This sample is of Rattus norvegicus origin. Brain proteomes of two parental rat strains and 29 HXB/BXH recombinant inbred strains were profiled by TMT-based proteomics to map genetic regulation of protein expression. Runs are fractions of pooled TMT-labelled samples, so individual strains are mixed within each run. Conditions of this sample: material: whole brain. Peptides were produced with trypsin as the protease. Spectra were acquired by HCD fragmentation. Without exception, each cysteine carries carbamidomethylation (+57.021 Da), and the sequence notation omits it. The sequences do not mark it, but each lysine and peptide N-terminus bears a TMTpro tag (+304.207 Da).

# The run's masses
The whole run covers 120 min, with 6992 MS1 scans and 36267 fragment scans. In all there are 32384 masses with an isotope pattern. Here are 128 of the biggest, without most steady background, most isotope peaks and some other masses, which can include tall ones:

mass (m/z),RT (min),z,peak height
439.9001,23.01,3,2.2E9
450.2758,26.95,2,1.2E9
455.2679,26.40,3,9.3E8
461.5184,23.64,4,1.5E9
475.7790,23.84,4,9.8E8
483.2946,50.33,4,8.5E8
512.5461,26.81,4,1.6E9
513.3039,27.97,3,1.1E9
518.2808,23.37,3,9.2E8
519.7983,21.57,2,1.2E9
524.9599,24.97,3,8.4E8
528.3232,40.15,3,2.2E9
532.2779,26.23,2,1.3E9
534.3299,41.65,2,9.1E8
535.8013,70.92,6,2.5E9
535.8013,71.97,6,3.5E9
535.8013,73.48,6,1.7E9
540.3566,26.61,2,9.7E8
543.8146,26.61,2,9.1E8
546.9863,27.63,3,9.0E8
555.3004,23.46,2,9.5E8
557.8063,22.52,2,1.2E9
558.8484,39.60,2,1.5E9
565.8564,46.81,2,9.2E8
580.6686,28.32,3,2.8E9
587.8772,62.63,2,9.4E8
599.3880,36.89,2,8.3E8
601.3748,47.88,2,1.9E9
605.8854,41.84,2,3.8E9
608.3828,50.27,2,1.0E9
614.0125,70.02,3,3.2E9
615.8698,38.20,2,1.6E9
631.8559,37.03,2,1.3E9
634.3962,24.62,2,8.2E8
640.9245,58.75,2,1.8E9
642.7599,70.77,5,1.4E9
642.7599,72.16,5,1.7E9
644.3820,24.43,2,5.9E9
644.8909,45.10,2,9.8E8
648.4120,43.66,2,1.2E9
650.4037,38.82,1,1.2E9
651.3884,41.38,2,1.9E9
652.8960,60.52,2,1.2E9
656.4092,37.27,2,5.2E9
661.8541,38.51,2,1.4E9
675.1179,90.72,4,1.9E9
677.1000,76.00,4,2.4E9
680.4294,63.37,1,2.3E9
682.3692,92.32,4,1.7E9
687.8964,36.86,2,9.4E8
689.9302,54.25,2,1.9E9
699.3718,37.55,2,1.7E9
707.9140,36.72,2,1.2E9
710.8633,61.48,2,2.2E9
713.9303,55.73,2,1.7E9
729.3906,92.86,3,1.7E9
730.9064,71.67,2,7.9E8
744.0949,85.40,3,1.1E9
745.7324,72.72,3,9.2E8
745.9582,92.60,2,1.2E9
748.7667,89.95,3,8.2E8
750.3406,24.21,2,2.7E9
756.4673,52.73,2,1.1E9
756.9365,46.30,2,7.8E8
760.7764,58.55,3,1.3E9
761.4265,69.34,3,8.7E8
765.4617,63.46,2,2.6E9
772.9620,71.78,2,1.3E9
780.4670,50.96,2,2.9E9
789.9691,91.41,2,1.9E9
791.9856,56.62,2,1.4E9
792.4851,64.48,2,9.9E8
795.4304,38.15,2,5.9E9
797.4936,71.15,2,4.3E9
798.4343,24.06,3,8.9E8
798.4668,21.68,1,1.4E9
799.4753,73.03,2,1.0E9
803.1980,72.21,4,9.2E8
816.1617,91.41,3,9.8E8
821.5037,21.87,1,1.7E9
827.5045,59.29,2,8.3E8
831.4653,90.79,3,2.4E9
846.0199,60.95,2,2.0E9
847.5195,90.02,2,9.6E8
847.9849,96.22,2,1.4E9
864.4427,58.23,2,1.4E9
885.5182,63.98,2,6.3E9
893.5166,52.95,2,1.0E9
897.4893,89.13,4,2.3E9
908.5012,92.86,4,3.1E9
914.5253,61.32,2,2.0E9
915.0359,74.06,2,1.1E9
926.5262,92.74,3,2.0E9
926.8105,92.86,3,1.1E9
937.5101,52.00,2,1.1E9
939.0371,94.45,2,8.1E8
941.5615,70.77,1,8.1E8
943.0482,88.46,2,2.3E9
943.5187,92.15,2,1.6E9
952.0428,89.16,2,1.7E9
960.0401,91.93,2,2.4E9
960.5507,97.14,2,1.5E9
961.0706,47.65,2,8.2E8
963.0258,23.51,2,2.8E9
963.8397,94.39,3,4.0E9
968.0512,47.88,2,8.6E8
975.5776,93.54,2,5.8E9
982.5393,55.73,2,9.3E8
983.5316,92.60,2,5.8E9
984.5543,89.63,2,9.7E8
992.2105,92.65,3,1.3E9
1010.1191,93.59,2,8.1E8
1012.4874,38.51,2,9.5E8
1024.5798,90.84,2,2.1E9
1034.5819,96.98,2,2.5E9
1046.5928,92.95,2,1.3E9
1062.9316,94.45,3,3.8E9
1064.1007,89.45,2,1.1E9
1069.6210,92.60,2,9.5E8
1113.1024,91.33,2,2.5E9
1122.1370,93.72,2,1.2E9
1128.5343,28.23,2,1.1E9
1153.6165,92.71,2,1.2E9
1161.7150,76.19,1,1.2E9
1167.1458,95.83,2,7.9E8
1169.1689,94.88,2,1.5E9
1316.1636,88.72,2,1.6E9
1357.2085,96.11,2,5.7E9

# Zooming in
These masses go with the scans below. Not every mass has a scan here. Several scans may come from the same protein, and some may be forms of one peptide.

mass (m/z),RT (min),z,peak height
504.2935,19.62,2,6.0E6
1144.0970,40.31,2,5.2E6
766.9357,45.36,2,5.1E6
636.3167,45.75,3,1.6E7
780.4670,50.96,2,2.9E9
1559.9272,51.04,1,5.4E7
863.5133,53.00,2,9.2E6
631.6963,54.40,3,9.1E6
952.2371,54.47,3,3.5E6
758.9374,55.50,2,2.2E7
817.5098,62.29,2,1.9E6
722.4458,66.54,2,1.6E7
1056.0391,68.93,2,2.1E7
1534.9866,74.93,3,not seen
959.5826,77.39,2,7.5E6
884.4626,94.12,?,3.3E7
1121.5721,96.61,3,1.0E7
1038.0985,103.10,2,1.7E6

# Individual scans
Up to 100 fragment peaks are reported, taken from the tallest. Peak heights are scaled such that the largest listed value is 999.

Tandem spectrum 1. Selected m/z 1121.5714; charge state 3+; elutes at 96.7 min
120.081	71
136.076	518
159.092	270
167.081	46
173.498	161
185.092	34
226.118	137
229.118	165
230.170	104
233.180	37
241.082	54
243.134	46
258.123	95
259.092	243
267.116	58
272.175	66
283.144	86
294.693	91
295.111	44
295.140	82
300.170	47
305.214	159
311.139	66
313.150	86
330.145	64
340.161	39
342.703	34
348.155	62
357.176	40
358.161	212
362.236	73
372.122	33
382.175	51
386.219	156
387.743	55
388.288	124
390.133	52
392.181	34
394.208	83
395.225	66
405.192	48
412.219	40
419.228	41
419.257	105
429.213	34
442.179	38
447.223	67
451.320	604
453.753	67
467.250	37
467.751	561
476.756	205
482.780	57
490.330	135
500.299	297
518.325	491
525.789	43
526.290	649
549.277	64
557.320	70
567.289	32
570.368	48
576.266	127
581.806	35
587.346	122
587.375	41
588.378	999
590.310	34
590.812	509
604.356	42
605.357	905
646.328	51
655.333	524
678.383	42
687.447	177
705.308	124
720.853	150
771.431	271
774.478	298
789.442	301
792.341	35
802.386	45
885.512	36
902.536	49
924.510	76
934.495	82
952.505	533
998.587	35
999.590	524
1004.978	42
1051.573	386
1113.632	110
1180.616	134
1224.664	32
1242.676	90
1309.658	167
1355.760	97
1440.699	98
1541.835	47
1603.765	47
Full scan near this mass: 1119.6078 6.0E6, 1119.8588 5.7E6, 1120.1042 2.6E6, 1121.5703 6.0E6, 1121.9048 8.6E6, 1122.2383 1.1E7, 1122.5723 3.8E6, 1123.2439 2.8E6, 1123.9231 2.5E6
Proposed peptides:
1) GGVSPSYVEEMYFAWLENPQSVHK [confident]
Interpreted peaks: 120.081 (Imm-F), 136.076 (Imm-Y), 159.092 (Imm-W), 167.081 (internal SP-H2O), 185.092 (internal SP), 226.118 (internal PQ), 229.118 (internal VE), 241.082 (internal EE-H2O), 243.134 (internal LE), 258.123 (internal AW), 259.092 (internal EE), 267.116 (internal MY-CO), 272.175 (internal WL-CO), 283.144 (internal YF-CO), 294.693 (y2²⁺), 295.111 (internal MY), 295.140 (internal PQS-H2O), 300.170 (internal WL), 305.214 (intact tag), 311.139 (internal YF), 313.150 (internal PQS), 330.145 (internal PSY-H2O), 340.161 (internal NPQ), 348.155 (internal PSY), 357.176 (internal LEN), 358.161 (internal VEE), 362.236 (b1), 372.122 (internal EEM-H2O), 382.175 (internal YFA), 387.743 (y4²⁺), 390.133 (internal EEM), 392.181 (internal YVE), 405.192 (internal FAW), 412.219 (internal PQSV), 419.257 (b2), 429.213 (internal WLE), 442.179 (internal MYF), 447.223 (internal PSYV), 451.320 (y1), 490.330 (a3), 500.299 (y6²⁺), 518.325 (b3), 549.277 (internal PQSVH), 557.320 (y7²⁺), 570.368 (y2-H2O), 576.266 (internal PSYVE), 587.346 (b4-H2O), 588.378 (y2), 605.357 (b4), 678.383 (y9²⁺), 687.447 (y3), 705.308 (internal PSYVEE), 774.478 (y4), 789.442 (b6), 885.512 (y5-NH3), 902.536 (y5), 924.510 (a7), 934.495 (b7-H2O), 952.505 (b7), 999.590 (y6), 1051.573 (b8), 1113.632 (y7), 1180.616 (b9), 1224.664 (y8-H2O), 1242.676 (y8), 1309.658 (b10), 1355.760 (y9), 1440.699 (b11), 1541.835 (y10), 1603.765 (b12)

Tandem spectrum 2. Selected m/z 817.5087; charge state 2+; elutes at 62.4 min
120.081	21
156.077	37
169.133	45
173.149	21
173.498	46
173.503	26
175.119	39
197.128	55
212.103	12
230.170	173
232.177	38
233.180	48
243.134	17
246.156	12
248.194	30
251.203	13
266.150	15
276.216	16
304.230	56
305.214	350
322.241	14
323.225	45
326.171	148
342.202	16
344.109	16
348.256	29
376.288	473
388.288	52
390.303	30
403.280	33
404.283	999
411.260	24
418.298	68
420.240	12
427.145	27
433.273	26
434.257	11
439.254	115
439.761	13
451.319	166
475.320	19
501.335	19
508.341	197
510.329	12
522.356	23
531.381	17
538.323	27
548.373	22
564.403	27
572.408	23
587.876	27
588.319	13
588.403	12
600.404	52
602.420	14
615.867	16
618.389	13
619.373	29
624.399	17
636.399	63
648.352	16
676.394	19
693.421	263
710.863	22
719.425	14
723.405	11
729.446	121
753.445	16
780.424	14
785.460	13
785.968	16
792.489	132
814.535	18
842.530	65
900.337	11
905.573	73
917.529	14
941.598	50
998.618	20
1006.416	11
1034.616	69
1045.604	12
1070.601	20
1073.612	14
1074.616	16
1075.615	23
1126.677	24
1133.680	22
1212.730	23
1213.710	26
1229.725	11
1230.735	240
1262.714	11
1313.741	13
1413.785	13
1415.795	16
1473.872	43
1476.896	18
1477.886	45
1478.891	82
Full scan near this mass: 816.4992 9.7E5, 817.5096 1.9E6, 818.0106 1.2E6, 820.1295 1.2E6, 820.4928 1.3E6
Proposed peptides:
1) VPVEIVGQGK [confident]
Interpreted peaks: 169.133 (internal PV-CO), 197.128 (internal PV), 243.134 (internal EI), 305.214 (intact tag), 326.171 (internal PVE), 342.202 (internal VEI), 376.288 (a1), 404.283 (b1), 439.254 (internal PVEI), 451.319 (y1), 501.335 (b2), 508.341 (y2), 538.323 (internal PVEIV), 572.408 (a3), 600.404 (b3), 615.867 (y9²⁺), 618.389 (y3-H2O), 619.373 (y3-NH3), 636.399 (y3), 676.394 (y4-NH3), 693.421 (y4), 729.446 (b4), 792.489 (y5), 814.535 (a5), 842.530 (b5), 905.573 (y6), 941.598 (b6), 998.618 (b7), 1034.616 (y7), 1126.677 (b8), 1133.680 (y8), 1212.730 (y9-H2O), 1213.710 (y9-NH3), 1230.735 (y9)

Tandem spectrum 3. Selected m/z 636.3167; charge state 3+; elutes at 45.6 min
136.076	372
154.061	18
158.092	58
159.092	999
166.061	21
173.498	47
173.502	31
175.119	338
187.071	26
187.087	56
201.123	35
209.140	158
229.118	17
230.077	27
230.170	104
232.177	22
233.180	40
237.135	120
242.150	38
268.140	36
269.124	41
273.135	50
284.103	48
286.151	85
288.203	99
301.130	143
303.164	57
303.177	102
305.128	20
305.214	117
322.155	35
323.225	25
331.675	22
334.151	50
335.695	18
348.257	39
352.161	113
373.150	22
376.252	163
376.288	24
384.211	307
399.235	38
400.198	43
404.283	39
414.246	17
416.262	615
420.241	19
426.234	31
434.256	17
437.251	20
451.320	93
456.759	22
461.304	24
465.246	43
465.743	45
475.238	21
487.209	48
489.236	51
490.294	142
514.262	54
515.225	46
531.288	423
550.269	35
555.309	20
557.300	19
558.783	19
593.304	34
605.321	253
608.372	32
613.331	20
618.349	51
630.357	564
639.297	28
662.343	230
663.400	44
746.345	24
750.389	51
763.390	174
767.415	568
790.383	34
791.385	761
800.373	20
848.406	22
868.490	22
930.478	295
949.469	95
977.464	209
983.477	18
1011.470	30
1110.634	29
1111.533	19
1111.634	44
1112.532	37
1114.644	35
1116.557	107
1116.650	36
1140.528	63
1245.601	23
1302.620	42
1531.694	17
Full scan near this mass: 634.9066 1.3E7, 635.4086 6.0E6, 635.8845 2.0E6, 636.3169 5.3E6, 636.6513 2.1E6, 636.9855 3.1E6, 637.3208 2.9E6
Proposed peptides:
1) ANDGEWYHVDIQR [confident]
Interpreted peaks: 136.076 (Imm-Y), 158.092 (y1-NH3), 159.092 (Imm-W), 175.119 (y1), 187.071 (internal GE), 201.123 (internal DI-CO), 209.140 (internal HV-CO), 229.118 (internal DI), 230.077 (internal ND), 237.135 (internal HV), 242.150 (internal IQ), 273.135 (internal YH-CO), 286.151 (y2-NH3), 301.130 (internal YH), 303.177 (y2), 305.214 (intact tag), 348.257 (a1), 352.161 (internal HVD), 373.150 (internal GEW), 376.252 (b1), 384.211 (y6²⁺), 399.235 (y3-NH3), 400.198 (internal YHV), 416.262 (y3), 465.246 (internal HVDI), 465.743 (y7²⁺), 487.209 (internal WYH), 490.294 (b2), 514.262 (y4-NH3), 515.225 (internal YHVD), 531.288 (y4), 550.269 (y8-NH3²⁺), 558.783 (y8²⁺), 605.321 (b3), 613.331 (y5-NH3), 630.357 (y5), 639.297 (b8²⁺), 662.343 (b4), 746.345 (b10²⁺), 750.389 (y6-NH3), 763.390 (a5), 767.415 (y6), 791.385 (b5), 930.478 (y7), 949.469 (a6), 977.464 (b6), 1112.532 (a7), 1116.557 (y8), 1140.528 (b7), 1245.601 (y9), 1302.620 (y10), 1531.694 (y12)

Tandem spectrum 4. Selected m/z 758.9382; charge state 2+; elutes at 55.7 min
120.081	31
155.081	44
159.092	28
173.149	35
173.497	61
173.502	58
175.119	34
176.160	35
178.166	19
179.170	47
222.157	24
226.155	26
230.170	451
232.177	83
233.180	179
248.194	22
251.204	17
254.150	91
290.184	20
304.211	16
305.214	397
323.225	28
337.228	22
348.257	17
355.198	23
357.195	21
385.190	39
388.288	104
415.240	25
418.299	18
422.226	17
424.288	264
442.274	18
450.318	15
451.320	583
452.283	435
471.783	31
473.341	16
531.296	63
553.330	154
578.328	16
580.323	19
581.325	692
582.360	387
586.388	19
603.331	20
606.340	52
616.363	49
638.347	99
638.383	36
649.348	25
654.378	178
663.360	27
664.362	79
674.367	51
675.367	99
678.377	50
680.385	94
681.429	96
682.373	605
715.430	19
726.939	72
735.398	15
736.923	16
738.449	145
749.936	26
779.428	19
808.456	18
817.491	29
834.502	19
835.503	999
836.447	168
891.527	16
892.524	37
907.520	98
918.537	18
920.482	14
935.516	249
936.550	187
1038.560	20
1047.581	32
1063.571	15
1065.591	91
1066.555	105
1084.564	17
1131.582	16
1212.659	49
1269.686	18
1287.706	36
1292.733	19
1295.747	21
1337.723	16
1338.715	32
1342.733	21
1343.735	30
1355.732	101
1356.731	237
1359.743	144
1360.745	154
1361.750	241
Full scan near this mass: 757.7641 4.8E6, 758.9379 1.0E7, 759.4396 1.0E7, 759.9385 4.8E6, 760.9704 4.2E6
Proposed peptides:
1) FETPGVMK [confident]
Interpreted peaks: 120.081 (Imm-F), 155.081 (internal PG), 254.150 (internal PGV), 305.214 (intact tag), 355.198 (internal TPGV), 385.190 (internal PGVM), 424.288 (a1), 451.320 (y1), 452.283 (b1), 553.330 (a2), 581.325 (b2), 582.360 (y2), 654.378 (a3), 664.362 (b3-H2O), 681.429 (y3), 682.373 (b3), 738.449 (y4), 749.936 (p-H2O²⁺), 779.428 (b4), 808.456 (a5), 835.503 (y5), 836.447 (b5), 907.520 (a6), 918.537 (y6-H2O), 935.516 (b6), 936.550 (y6), 1038.560 (a7), 1047.581 (y7-H2O), 1065.591 (y7), 1066.555 (b7)

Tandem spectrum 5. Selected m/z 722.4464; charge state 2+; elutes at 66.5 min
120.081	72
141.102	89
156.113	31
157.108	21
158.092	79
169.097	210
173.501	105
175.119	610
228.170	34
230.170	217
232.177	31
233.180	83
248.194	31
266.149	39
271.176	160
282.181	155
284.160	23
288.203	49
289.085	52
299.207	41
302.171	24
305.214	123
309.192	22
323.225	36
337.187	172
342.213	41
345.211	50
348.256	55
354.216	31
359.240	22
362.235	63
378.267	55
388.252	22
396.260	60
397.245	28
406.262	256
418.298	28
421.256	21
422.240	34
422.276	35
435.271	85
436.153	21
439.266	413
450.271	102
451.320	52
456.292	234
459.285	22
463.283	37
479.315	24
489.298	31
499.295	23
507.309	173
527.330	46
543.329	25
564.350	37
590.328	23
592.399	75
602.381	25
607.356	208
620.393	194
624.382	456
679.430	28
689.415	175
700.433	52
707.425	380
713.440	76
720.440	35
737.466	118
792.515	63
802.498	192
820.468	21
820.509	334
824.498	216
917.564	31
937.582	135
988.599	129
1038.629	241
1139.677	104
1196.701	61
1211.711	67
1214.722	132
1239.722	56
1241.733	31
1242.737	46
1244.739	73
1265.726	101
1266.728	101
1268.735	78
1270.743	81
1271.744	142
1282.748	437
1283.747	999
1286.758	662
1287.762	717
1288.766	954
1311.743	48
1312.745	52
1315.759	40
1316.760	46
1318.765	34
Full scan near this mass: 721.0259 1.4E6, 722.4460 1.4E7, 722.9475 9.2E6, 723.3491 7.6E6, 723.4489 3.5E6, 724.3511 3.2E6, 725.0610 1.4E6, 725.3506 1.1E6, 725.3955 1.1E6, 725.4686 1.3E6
Proposed peptides:
1) TTLSLPAPAIR [confident]
Interpreted peaks: 141.102 (internal PA-CO), 157.108 (y1-H2O), 158.092 (y1-NH3), 169.097 (internal PA), 175.119 (y1), 266.149 (internal PAP), 271.176 (y2-NH3), 282.181 (internal LPA), 284.160 (internal TLS-H2O), 288.203 (y2), 302.171 (internal TLS), 305.214 (intact tag), 337.187 (internal PAPA), 342.213 (y3-NH3), 359.240 (y3), 378.267 (a1), 406.262 (b1), 439.266 (y4-NH3), 450.271 (internal PAPAI), 456.292 (y4), 479.315 (a2), 489.298 (b2-H2O), 507.309 (b2), 527.330 (y5), 592.399 (a3), 602.381 (b3-H2O), 607.356 (y6-NH3), 620.393 (b3), 624.382 (y6), 679.430 (a4), 689.415 (b4-H2O), 707.425 (b4), 713.440 (p-H2O²⁺), 720.440 (y7-NH3), 737.466 (y7), 792.515 (a5), 802.498 (b5-H2O), 820.509 (b5), 824.498 (y8), 917.564 (b6), 937.582 (y9), 988.599 (b7), 1038.629 (y10)

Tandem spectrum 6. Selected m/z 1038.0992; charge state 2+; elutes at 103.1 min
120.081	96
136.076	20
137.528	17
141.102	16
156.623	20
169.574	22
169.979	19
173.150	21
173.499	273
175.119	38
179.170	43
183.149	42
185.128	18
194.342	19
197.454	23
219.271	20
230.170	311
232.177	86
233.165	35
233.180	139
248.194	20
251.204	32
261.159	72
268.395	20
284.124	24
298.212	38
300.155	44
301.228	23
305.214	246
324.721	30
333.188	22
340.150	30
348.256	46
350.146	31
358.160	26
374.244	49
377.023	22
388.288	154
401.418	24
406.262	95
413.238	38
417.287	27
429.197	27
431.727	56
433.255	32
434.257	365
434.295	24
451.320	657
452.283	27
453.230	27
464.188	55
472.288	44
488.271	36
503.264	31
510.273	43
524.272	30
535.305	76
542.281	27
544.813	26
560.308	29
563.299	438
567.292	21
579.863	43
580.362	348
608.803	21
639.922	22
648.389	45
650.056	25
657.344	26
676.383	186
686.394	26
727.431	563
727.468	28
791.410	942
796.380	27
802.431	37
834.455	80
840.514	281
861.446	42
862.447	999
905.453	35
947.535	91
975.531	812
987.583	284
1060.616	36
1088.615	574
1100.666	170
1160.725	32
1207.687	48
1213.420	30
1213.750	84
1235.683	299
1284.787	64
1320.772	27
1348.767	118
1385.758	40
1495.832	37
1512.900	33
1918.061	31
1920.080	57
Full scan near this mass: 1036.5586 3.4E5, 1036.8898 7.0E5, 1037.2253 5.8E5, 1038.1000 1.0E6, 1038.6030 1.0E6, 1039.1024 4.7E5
Proposed peptides:
1) EELDAILFIFEK [confident]
Interpreted peaks: 120.081 (Imm-F), 185.128 (internal AI), 233.165 (internal LF-CO), 261.159 (internal LF), 298.212 (internal AIL), 300.155 (internal LDA), 305.214 (intact tag), 340.150 (internal ELD-H2O), 358.160 (internal ELD), 374.244 (internal ILF), 406.262 (a1), 413.238 (internal LDAI), 429.197 (internal ELDA), 434.257 (b1), 434.295 (y1-NH3), 451.320 (y1), 535.305 (a2), 563.299 (b2), 580.362 (y2), 648.389 (a3), 676.383 (b3), 727.431 (y3), 791.410 (b4), 834.455 (a5), 840.514 (y4), 862.447 (b5), 947.535 (a6), 975.531 (b6), 987.583 (y5), 1060.616 (a7), 1088.615 (b7), 1100.666 (y6), 1207.687 (a8), 1213.750 (y7), 1235.683 (b8), 1284.787 (y8), 1320.772 (a9), 1348.767 (b9), 1495.832 (b10), 1512.900 (y10)

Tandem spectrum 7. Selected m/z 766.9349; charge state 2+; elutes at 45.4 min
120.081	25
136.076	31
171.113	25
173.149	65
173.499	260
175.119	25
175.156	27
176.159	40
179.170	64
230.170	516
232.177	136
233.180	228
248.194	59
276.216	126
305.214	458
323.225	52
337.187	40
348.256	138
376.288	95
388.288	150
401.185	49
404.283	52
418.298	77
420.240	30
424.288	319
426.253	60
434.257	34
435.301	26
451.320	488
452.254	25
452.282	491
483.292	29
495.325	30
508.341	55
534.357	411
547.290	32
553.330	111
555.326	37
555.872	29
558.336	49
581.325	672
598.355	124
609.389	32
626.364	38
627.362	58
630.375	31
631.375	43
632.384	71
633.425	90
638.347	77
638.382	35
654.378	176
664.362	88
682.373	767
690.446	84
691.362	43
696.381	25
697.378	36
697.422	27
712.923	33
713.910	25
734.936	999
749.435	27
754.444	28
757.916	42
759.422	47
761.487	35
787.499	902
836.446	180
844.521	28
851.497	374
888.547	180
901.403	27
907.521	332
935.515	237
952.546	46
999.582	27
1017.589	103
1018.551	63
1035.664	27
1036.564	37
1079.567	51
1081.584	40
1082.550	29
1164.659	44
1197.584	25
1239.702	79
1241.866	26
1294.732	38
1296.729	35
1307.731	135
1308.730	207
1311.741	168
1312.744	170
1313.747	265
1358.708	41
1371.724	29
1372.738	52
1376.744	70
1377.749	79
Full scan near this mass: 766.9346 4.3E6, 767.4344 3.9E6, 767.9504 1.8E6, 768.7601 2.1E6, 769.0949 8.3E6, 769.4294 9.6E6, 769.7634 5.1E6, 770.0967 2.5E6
Compared with scan 4, the neutral mass is about 15.99 Da heavier. The peaks in common include that scan's b1, b2, b3, b5, b6 and y1. Shifted by that mass: scan 4's b7 to 1082.550, y2 to 598.355, y3 to 697.422, y4 to 754.444, y5 to 851.497.
Proposed peptides:
1) FETPGVM[+15.9949]K [confident]
Interpreted peaks: 120.081 (Imm-F), 305.214 (intact tag), 401.185 (internal PGVM[+15.9949]), 424.288 (a1), 426.253 (y5²⁺), 451.320 (y1), 452.282 (b1), 534.357 (y2-CH4SO), 553.330 (a2), 581.325 (b2), 598.355 (y2), 633.425 (y3-CH4SO), 654.378 (a3), 664.362 (b3-H2O), 682.373 (b3), 690.446 (y4-CH4SO), 697.422 (y3), 734.936 (p-CH4SO²⁺), 754.444 (y4), 787.499 (y5-CH4SO), 836.446 (b5), 851.497 (y5), 888.547 (y6-CH4SO), 907.521 (a6), 935.515 (b6), 952.546 (y6), 1017.589 (y7-CH4SO), 1018.551 (b7-CH4SO), 1081.584 (y7), 1082.550 (b7)

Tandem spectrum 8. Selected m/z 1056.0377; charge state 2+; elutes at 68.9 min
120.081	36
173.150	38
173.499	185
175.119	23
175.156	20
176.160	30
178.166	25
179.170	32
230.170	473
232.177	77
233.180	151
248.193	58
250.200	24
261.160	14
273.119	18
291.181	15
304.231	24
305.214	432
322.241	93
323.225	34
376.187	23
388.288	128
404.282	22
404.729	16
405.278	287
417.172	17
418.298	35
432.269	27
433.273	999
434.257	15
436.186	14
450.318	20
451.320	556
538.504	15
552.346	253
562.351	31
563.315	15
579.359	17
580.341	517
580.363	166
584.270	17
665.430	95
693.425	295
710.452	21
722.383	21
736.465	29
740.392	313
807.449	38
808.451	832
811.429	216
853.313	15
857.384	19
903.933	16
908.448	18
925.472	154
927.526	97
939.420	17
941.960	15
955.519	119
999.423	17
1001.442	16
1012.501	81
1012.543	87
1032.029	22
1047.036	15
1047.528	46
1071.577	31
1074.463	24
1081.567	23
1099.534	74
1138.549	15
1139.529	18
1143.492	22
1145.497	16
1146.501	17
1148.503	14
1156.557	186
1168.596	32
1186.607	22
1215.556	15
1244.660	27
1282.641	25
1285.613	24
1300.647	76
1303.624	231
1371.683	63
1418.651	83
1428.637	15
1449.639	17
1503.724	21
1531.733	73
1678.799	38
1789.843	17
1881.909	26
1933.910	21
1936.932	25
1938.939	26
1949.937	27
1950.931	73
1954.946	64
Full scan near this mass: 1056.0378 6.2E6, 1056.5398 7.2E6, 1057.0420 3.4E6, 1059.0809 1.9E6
Proposed peptides:
1) QFLDFGSSNACEK [confident]
Interpreted peaks: 120.081 (Imm-F), 261.160 (internal FL), 273.119 (internal SNA), 305.214 (intact tag), 376.187 (internal FLD), 405.278 (a1), 433.273 (b1), 451.320 (y1), 552.346 (a2), 562.351 (y2-H2O), 563.315 (b2-NH3), 580.341 (b2), 580.363 (y2), 665.430 (a3), 693.425 (b3), 722.383 (y3-H2O), 740.392 (y3), 808.451 (b4), 811.429 (y4), 908.448 (y5-NH3), 925.472 (y5), 927.526 (a5), 955.519 (b5), 1012.501 (y6), 1012.543 (b6), 1047.036 (p-H2O²⁺), 1047.528 (p-NH3²⁺), 1081.567 (b7-H2O), 1099.534 (y7), 1138.549 (y8-H2O), 1139.529 (y8-NH3), 1156.557 (y8), 1168.596 (b8-H2O), 1186.607 (b8), 1282.641 (b9-H2O), 1285.613 (y9-H2O), 1300.647 (b9), 1303.624 (y9), 1371.683 (b10), 1418.651 (y10), 1678.799 (y12)

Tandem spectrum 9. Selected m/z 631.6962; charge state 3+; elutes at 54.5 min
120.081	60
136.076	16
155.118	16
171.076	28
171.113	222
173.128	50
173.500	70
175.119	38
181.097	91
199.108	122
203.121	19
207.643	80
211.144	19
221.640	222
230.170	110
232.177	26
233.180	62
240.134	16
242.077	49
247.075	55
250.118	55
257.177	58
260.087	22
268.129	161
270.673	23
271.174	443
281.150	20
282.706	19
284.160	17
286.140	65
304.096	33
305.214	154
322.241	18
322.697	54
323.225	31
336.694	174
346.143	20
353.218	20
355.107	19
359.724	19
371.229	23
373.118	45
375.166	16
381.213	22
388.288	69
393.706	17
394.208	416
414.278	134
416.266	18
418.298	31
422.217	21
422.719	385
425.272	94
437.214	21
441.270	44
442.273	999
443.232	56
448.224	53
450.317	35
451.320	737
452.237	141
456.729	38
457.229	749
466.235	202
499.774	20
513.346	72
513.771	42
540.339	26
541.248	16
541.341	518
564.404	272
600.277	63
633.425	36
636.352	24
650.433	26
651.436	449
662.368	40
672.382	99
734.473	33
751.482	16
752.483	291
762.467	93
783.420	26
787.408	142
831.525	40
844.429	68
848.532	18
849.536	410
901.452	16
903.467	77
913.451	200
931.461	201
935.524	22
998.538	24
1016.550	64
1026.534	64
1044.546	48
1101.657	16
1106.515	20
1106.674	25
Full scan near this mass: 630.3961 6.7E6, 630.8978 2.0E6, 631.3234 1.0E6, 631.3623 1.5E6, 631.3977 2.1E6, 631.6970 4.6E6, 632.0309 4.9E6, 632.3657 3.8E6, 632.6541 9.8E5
Proposed peptides:
1) HVMDGSLPTSLK [confident]
Interpreted peaks: 171.113 (internal PT-CO), 181.097 (internal PT-H2O), 199.108 (internal PT), 211.144 (internal LP), 221.640 (b1²⁺), 242.077 (internal DGS-H2O), 247.075 (internal MD), 260.087 (internal DGS), 268.129 (internal PTS-H2O), 271.174 (b2²⁺), 282.706 (y2²⁺), 286.140 (internal PTS), 304.096 (internal MDG), 305.214 (intact tag), 336.694 (b3²⁺), 346.143 (internal VMD), 394.208 (b4²⁺), 414.278 (a1), 416.266 (y5-H2O²⁺), 422.719 (b5²⁺), 425.272 (y5²⁺), 442.273 (b1), 451.320 (y1), 457.229 (b6-H2O²⁺), 466.235 (b6²⁺), 513.346 (a2), 513.771 (b7-H2O²⁺), 541.341 (b2), 564.404 (y2), 633.425 (y3-H2O), 651.436 (y3), 672.382 (b3), 734.473 (y4-H2O), 752.483 (y4), 787.408 (b4), 831.525 (y5-H2O), 844.429 (b5), 849.536 (y5), 903.467 (a6), 913.451 (b6-H2O), 931.461 (b6), 1016.550 (a7), 1026.534 (b7-H2O), 1044.546 (b7), 1106.674 (y8)

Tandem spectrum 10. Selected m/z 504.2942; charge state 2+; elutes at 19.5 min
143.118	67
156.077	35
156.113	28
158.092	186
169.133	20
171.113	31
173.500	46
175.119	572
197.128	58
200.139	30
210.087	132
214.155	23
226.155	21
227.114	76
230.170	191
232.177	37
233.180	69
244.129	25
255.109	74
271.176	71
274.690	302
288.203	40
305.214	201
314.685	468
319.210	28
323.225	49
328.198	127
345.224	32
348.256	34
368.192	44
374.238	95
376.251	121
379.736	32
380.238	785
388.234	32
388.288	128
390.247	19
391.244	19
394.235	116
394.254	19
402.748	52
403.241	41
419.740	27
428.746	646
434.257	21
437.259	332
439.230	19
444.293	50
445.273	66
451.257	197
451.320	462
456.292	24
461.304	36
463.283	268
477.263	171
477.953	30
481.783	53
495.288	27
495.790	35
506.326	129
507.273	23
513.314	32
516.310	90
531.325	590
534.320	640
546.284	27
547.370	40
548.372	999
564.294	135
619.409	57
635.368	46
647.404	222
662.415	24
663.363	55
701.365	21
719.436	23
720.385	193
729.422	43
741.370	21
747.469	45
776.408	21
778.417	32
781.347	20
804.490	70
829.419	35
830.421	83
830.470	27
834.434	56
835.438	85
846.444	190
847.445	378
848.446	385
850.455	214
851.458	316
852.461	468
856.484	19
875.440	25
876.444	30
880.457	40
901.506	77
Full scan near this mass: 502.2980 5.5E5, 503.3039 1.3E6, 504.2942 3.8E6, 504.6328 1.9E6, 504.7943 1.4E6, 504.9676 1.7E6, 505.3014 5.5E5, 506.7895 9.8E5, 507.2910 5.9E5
Proposed peptides:
1) GDSVGLR [confident]
Interpreted peaks: 158.092 (y1-NH3), 175.119 (y1), 271.176 (y2-NH3), 288.203 (y2), 305.214 (intact tag), 328.198 (y3-NH3), 345.224 (y3), 444.293 (y4), 477.263 (b2), 495.288 (p-H2O²⁺), 513.314 (y5-H2O), 531.325 (y5), 546.284 (b3-H2O), 564.294 (b3), 635.368 (a4), 663.363 (b4), 720.385 (b5)

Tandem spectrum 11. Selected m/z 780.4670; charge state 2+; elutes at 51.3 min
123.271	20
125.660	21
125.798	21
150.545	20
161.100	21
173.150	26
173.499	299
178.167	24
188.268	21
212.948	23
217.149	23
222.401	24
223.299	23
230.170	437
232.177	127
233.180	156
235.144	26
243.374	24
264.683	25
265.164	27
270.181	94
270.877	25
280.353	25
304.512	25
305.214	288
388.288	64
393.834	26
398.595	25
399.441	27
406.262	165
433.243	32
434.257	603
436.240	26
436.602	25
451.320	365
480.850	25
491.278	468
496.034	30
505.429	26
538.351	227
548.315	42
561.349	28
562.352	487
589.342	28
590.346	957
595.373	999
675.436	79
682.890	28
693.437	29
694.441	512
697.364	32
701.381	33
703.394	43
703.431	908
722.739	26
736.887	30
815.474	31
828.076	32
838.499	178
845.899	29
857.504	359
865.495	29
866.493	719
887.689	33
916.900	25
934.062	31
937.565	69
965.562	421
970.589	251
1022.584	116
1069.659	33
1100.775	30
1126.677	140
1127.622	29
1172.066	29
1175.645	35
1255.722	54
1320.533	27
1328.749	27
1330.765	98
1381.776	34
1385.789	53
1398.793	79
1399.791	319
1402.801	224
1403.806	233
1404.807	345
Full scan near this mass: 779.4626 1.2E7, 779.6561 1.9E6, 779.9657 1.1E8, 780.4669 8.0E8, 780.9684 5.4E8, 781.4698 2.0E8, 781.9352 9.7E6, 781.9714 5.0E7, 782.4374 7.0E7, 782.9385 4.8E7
Proposed peptides:
1) EGVLYVGSK [confident]
Interpreted peaks: 270.181 (internal GVL), 305.214 (intact tag), 406.262 (a1), 433.243 (internal GVLY), 434.257 (b1), 451.320 (y1), 491.278 (b2), 538.351 (y2), 562.352 (a3), 590.346 (b3), 595.373 (y3), 675.436 (a4), 694.441 (y4), 703.431 (b4), 838.499 (a5), 857.504 (y5), 866.493 (b5), 937.565 (a6), 965.562 (b6), 970.589 (y6), 1022.584 (b7), 1069.659 (y7), 1126.677 (y8)

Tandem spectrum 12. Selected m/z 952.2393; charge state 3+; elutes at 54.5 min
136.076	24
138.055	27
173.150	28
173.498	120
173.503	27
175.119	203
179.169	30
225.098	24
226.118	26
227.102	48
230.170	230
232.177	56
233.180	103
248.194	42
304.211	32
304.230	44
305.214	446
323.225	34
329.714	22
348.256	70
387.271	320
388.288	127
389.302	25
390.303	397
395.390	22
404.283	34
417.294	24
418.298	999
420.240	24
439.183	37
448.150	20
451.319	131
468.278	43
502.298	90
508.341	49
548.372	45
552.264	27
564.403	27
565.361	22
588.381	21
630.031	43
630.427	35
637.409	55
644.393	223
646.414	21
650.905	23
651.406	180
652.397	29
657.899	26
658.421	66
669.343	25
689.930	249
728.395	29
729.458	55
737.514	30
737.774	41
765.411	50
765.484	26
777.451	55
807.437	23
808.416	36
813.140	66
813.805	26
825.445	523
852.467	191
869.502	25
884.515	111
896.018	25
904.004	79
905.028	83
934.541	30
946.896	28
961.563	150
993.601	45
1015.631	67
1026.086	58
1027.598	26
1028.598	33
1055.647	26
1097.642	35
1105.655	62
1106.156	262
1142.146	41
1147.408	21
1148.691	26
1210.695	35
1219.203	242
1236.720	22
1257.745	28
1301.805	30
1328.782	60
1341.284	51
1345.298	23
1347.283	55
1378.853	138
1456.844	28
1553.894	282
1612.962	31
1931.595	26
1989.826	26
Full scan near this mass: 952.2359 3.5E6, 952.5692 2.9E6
Proposed peptides:
1) LPEPQKPQAKPPEDIVR [confident]
Interpreted peaks: 175.119 (y1), 226.118 (internal PQ), 227.102 (internal PE), 305.214 (intact tag), 387.271 (y3), 390.303 (a1), 418.298 (b1), 439.183 (internal PPED), 502.298 (y4), 552.264 (internal PPEDI), 644.393 (b3), 651.406 (b6²⁺), 658.421 (internal PQK), 728.395 (y6), 729.458 (internal KPQA), 737.774 (y14³⁺), 777.451 (y11²⁺), 807.437 (y7-H2O), 808.416 (y7-NH3), 813.140 (y16³⁺), 825.445 (y7), 869.502 (b5), 884.515 (internal PEPQK), 993.601 (y12²⁺), 1015.631 (b10²⁺), 1055.647 (b11-NH3²⁺), 1097.642 (y14-NH3²⁺), 1106.156 (y14²⁺), 1210.695 (y16-NH3²⁺), 1219.203 (y16²⁺), 1257.745 (y8), 1301.805 (b6), 1328.782 (y9), 1456.844 (y10), 1553.894 (y11)

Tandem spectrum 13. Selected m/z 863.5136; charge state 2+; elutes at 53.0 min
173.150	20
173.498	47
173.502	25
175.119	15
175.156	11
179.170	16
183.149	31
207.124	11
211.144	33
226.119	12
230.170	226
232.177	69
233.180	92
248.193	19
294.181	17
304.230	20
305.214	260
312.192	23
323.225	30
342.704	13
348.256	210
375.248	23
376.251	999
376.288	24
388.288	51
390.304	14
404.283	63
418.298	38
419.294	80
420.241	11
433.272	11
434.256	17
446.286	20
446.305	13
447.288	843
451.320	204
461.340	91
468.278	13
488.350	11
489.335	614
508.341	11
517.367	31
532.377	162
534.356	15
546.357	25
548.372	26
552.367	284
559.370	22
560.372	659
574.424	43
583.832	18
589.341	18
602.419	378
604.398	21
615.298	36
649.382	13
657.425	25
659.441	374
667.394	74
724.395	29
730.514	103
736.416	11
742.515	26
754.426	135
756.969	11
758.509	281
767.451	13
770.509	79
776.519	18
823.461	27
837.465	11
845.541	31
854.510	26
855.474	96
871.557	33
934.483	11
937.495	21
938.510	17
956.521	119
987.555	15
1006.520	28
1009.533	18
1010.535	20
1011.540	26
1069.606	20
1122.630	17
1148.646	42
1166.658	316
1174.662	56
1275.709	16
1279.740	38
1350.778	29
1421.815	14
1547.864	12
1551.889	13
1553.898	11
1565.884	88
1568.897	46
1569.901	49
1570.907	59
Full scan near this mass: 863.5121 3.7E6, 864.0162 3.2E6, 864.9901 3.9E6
Proposed peptides:
1) AALPLTTSDTK [confident]
Interpreted peaks: 183.149 (internal LP-CO), 211.144 (internal LP), 294.181 (internal PLT-H2O), 305.214 (intact tag), 312.192 (internal PLT), 348.256 (a1), 376.251 (b1), 419.294 (a2), 447.288 (b2), 451.320 (y1), 532.377 (a3), 534.356 (y2-H2O), 552.367 (y2), 560.372 (b3), 583.832 (y8²⁺), 615.298 (internal PLTTSD), 649.382 (y3-H2O), 657.425 (b4), 667.394 (y3), 736.416 (y4-H2O), 742.515 (a5), 754.426 (y4), 770.509 (b5), 837.465 (y5-H2O), 854.510 (p-H2O²⁺), 855.474 (y5), 871.557 (b6), 938.510 (y6-H2O), 956.521 (y6), 1069.606 (y7), 1148.646 (y8-H2O), 1166.658 (y8), 1174.662 (b9), 1275.709 (b10), 1279.740 (y9), 1350.778 (y10)

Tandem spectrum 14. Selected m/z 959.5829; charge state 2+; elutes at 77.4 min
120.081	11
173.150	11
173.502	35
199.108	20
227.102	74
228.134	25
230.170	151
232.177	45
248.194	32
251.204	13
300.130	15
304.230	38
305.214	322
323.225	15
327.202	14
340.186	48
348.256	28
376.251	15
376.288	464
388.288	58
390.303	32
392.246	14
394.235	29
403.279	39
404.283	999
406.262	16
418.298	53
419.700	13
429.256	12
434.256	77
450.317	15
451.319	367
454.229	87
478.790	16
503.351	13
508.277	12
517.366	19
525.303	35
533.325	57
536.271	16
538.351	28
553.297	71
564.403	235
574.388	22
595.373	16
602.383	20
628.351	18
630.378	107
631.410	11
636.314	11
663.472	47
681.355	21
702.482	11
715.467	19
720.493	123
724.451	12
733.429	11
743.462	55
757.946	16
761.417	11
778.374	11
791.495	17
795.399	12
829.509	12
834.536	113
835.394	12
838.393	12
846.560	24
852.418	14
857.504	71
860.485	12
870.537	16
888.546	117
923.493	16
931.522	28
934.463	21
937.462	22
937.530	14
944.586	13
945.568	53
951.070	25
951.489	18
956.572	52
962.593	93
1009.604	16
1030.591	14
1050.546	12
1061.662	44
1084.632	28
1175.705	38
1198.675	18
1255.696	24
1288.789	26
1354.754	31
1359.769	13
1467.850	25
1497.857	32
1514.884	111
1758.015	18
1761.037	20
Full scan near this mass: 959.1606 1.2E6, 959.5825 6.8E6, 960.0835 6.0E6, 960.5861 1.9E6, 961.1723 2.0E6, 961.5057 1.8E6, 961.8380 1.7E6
Proposed peptides:
1) VPELNVQNGVLK [confident]
Interpreted peaks: 199.108 (internal PE-CO), 227.102 (internal PE), 228.134 (internal LN), 300.130 (internal QNG), 305.214 (intact tag), 327.202 (internal LNV), 340.186 (internal PEL), 376.288 (a1), 404.283 (b1), 451.319 (y1), 454.229 (internal PELN), 553.297 (internal PELNV), 564.403 (y2), 602.383 (a3), 630.378 (b3), 663.472 (y3), 681.355 (internal PELNVQ), 702.482 (y4-H2O), 715.467 (a4), 720.493 (y4), 743.462 (b4), 757.946 (y11²⁺), 829.509 (a5), 834.536 (y5), 857.504 (b5), 945.568 (y6-NH3), 951.070 (p-NH3²⁺), 956.572 (b6), 962.593 (y6), 1061.662 (y7), 1084.632 (b7), 1175.705 (y8), 1198.675 (b8), 1255.696 (b9), 1288.789 (y9), 1354.754 (b10), 1467.850 (b11), 1497.857 (y11-NH3), 1514.884 (y11)
Likely co-fragmented peptide: EVPMVAVPPVGSK/2 at m/z 959.57, with 533.325 (b2), 538.351 (y2), 595.373 (y3), 761.417 (b4), 791.495 (y5), 860.485 (b5), 888.546 (y6), 931.522 (b6), 1030.591 (b7)

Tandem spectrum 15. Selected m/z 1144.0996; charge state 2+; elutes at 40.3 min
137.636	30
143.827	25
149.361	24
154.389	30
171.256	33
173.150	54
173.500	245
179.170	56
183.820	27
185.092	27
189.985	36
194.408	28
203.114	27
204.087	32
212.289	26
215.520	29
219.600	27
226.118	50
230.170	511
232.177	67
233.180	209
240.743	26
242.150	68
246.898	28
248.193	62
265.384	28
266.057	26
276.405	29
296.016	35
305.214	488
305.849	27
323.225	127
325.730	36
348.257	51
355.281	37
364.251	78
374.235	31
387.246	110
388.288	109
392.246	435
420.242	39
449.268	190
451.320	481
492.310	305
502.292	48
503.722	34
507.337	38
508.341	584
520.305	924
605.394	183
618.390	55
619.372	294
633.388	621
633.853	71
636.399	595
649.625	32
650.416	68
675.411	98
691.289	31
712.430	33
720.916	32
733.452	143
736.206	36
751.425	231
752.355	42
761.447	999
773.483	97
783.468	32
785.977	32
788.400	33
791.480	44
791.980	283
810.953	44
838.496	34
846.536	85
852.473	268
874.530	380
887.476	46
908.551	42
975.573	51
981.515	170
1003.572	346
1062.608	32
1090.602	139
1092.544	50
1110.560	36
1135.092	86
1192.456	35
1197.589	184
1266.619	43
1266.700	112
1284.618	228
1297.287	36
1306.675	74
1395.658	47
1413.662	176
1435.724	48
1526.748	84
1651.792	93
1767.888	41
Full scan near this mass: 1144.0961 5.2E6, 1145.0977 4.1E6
Proposed peptides:
1) SGALQIESSEETDQGK [confident]
Interpreted peaks: 242.150 (internal LQ), 305.214 (intact tag), 364.251 (a1), 392.246 (b1), 449.268 (b2), 451.320 (y1), 492.310 (a3), 502.292 (b3-H2O), 508.341 (y2), 520.305 (b3), 605.394 (a4), 618.390 (y3-H2O), 619.372 (y3-NH3), 633.388 (b4), 636.399 (y3), 733.452 (a5), 751.425 (y4), 761.447 (b5), 846.536 (a6), 852.473 (y5), 874.530 (b6), 975.573 (a7), 981.515 (y6), 1003.572 (b7), 1062.608 (a8), 1090.602 (b8), 1092.544 (y7-H2O), 1110.560 (y7), 1135.092 (p-H2O²⁺), 1197.589 (y8), 1266.619 (y9-H2O), 1284.618 (y9), 1306.675 (b10), 1395.658 (y10-H2O), 1413.662 (y10), 1435.724 (b11), 1526.748 (y11), 1651.792 (b13), 1767.888 (y13)

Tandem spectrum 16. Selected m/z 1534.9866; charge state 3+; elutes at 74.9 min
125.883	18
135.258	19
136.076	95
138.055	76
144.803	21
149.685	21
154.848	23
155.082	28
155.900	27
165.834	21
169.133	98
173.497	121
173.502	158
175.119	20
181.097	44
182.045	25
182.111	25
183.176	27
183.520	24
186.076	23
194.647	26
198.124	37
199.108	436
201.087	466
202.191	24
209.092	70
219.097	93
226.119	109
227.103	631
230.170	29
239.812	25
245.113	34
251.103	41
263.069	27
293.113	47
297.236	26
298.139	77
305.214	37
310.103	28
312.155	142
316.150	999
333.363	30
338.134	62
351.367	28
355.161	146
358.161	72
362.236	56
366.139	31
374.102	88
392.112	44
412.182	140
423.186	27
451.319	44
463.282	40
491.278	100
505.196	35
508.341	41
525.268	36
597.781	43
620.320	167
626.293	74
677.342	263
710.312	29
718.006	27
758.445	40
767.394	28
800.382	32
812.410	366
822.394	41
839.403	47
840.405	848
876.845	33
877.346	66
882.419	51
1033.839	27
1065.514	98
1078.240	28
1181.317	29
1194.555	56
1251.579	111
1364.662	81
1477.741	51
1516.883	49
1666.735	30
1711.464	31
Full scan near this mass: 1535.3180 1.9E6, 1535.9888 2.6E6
Proposed peptides:
1) GEEGYPQEGILEDM[+15.9949]PVDPSSEAYEM[+15.9949]PSEEGYQDYEPEA [probable]
Interpreted peaks: 136.076 (Imm-Y), 198.124 (internal PQ-CO), 199.108 (internal EP-CO), 201.087 (y2-H2O), 209.092 (internal EP-H2O), 219.097 (y2), 226.119 (internal PQ), 227.103 (internal EP), 263.069 (internal DM[+15.9949]), 293.113 (internal YE), 298.139 (y3-H2O), 305.214 (intact tag), 312.155 (internal PVD), 316.150 (y3), 355.161 (internal PQE), 358.161 (internal LED), 362.236 (b1), 374.102 (internal EDM[+15.9949]-H2O), 392.112 (internal EDM[+15.9949]), 412.182 (internal PQEG), 463.282 (a2), 491.278 (b2), 505.196 (internal LEDM[+15.9949]), 525.268 (internal PQEGI), 620.320 (b3), 677.342 (b4), 812.410 (a5), 822.394 (b5-H2O), 840.405 (b5), 1065.514 (b7), 1194.555 (b8), 1251.579 (b9), 1364.662 (b10), 1477.741 (b11)

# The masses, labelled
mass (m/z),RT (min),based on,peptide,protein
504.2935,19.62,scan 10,GDSVGLR,Tjp1
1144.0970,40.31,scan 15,SGALQIESSEETDQGK,Ptprs
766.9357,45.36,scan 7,FETPGVM[+15.9949]K,Ogdhl
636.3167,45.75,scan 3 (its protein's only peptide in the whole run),ANDGEWYHVDIQR,Nrxn3 (rests on one peptide)
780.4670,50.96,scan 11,EGVLYVGSK,Snca (or a close relative)
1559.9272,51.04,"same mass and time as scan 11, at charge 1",EGVLYVGSK,Snca (or a close relative)
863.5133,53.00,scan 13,AALPLTTSDTK,Huwe1
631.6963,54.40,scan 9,HVMDGSLPTSLK,Huwe1
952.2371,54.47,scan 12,LPEPQKPQAKPPEDIVR,Tjp1
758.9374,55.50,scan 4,FETPGVMK,Ogdhl
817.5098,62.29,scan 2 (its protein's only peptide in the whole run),VPVEIVGQGK,Fbxo10 (rests on one peptide)
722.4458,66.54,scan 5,TTLSLPAPAIR,Plpp3
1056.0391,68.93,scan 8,QFLDFGSSNACEK,Pdk2
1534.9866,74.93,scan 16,GEEGYPQEGILEDM[+15.9949]PVDPSSEAYEM[+15.9949]PSEEGYQDYEPEA,Snca
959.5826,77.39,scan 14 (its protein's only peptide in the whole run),VPELNVQNGVLK,Sf3b1 (rests on one peptide)
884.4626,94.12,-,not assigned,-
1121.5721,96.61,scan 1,GGVSPSYVEEMYFAWLENPQSVHK,Ogdhl
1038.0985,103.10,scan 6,EELDAILFIFEK,Ralgapa1

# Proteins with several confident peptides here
- Scans 1, 4 and 7: 2 peptides of 2-oxoglutarate dehydrogenase-like, mitochondrial (Ogdhl, D3ZQD3). These scans cover residues 45-68 and 225-232 of its 1010 residues.
- Scans 9 and 13: 2 peptides of E3 ubiquitin-protein ligase HUWE1 (Huwe1, P51593). These scans cover residues 606-617 and 1574-1584 of its 4454 residues.
- Scans 10 and 12: 2 peptides of Tight junction protein ZO-1 (Tjp1, A0A0G2K2P5). These scans cover residues 430-436 and 1325-1341 of its 1765 residues.
- Scans 11 and 16: 2 peptides of Alpha-synuclein (Snca, P37377). These scans cover residues 35-43 and 103-140 of its 140 residues. 1 of the peptides could also come from a close relative.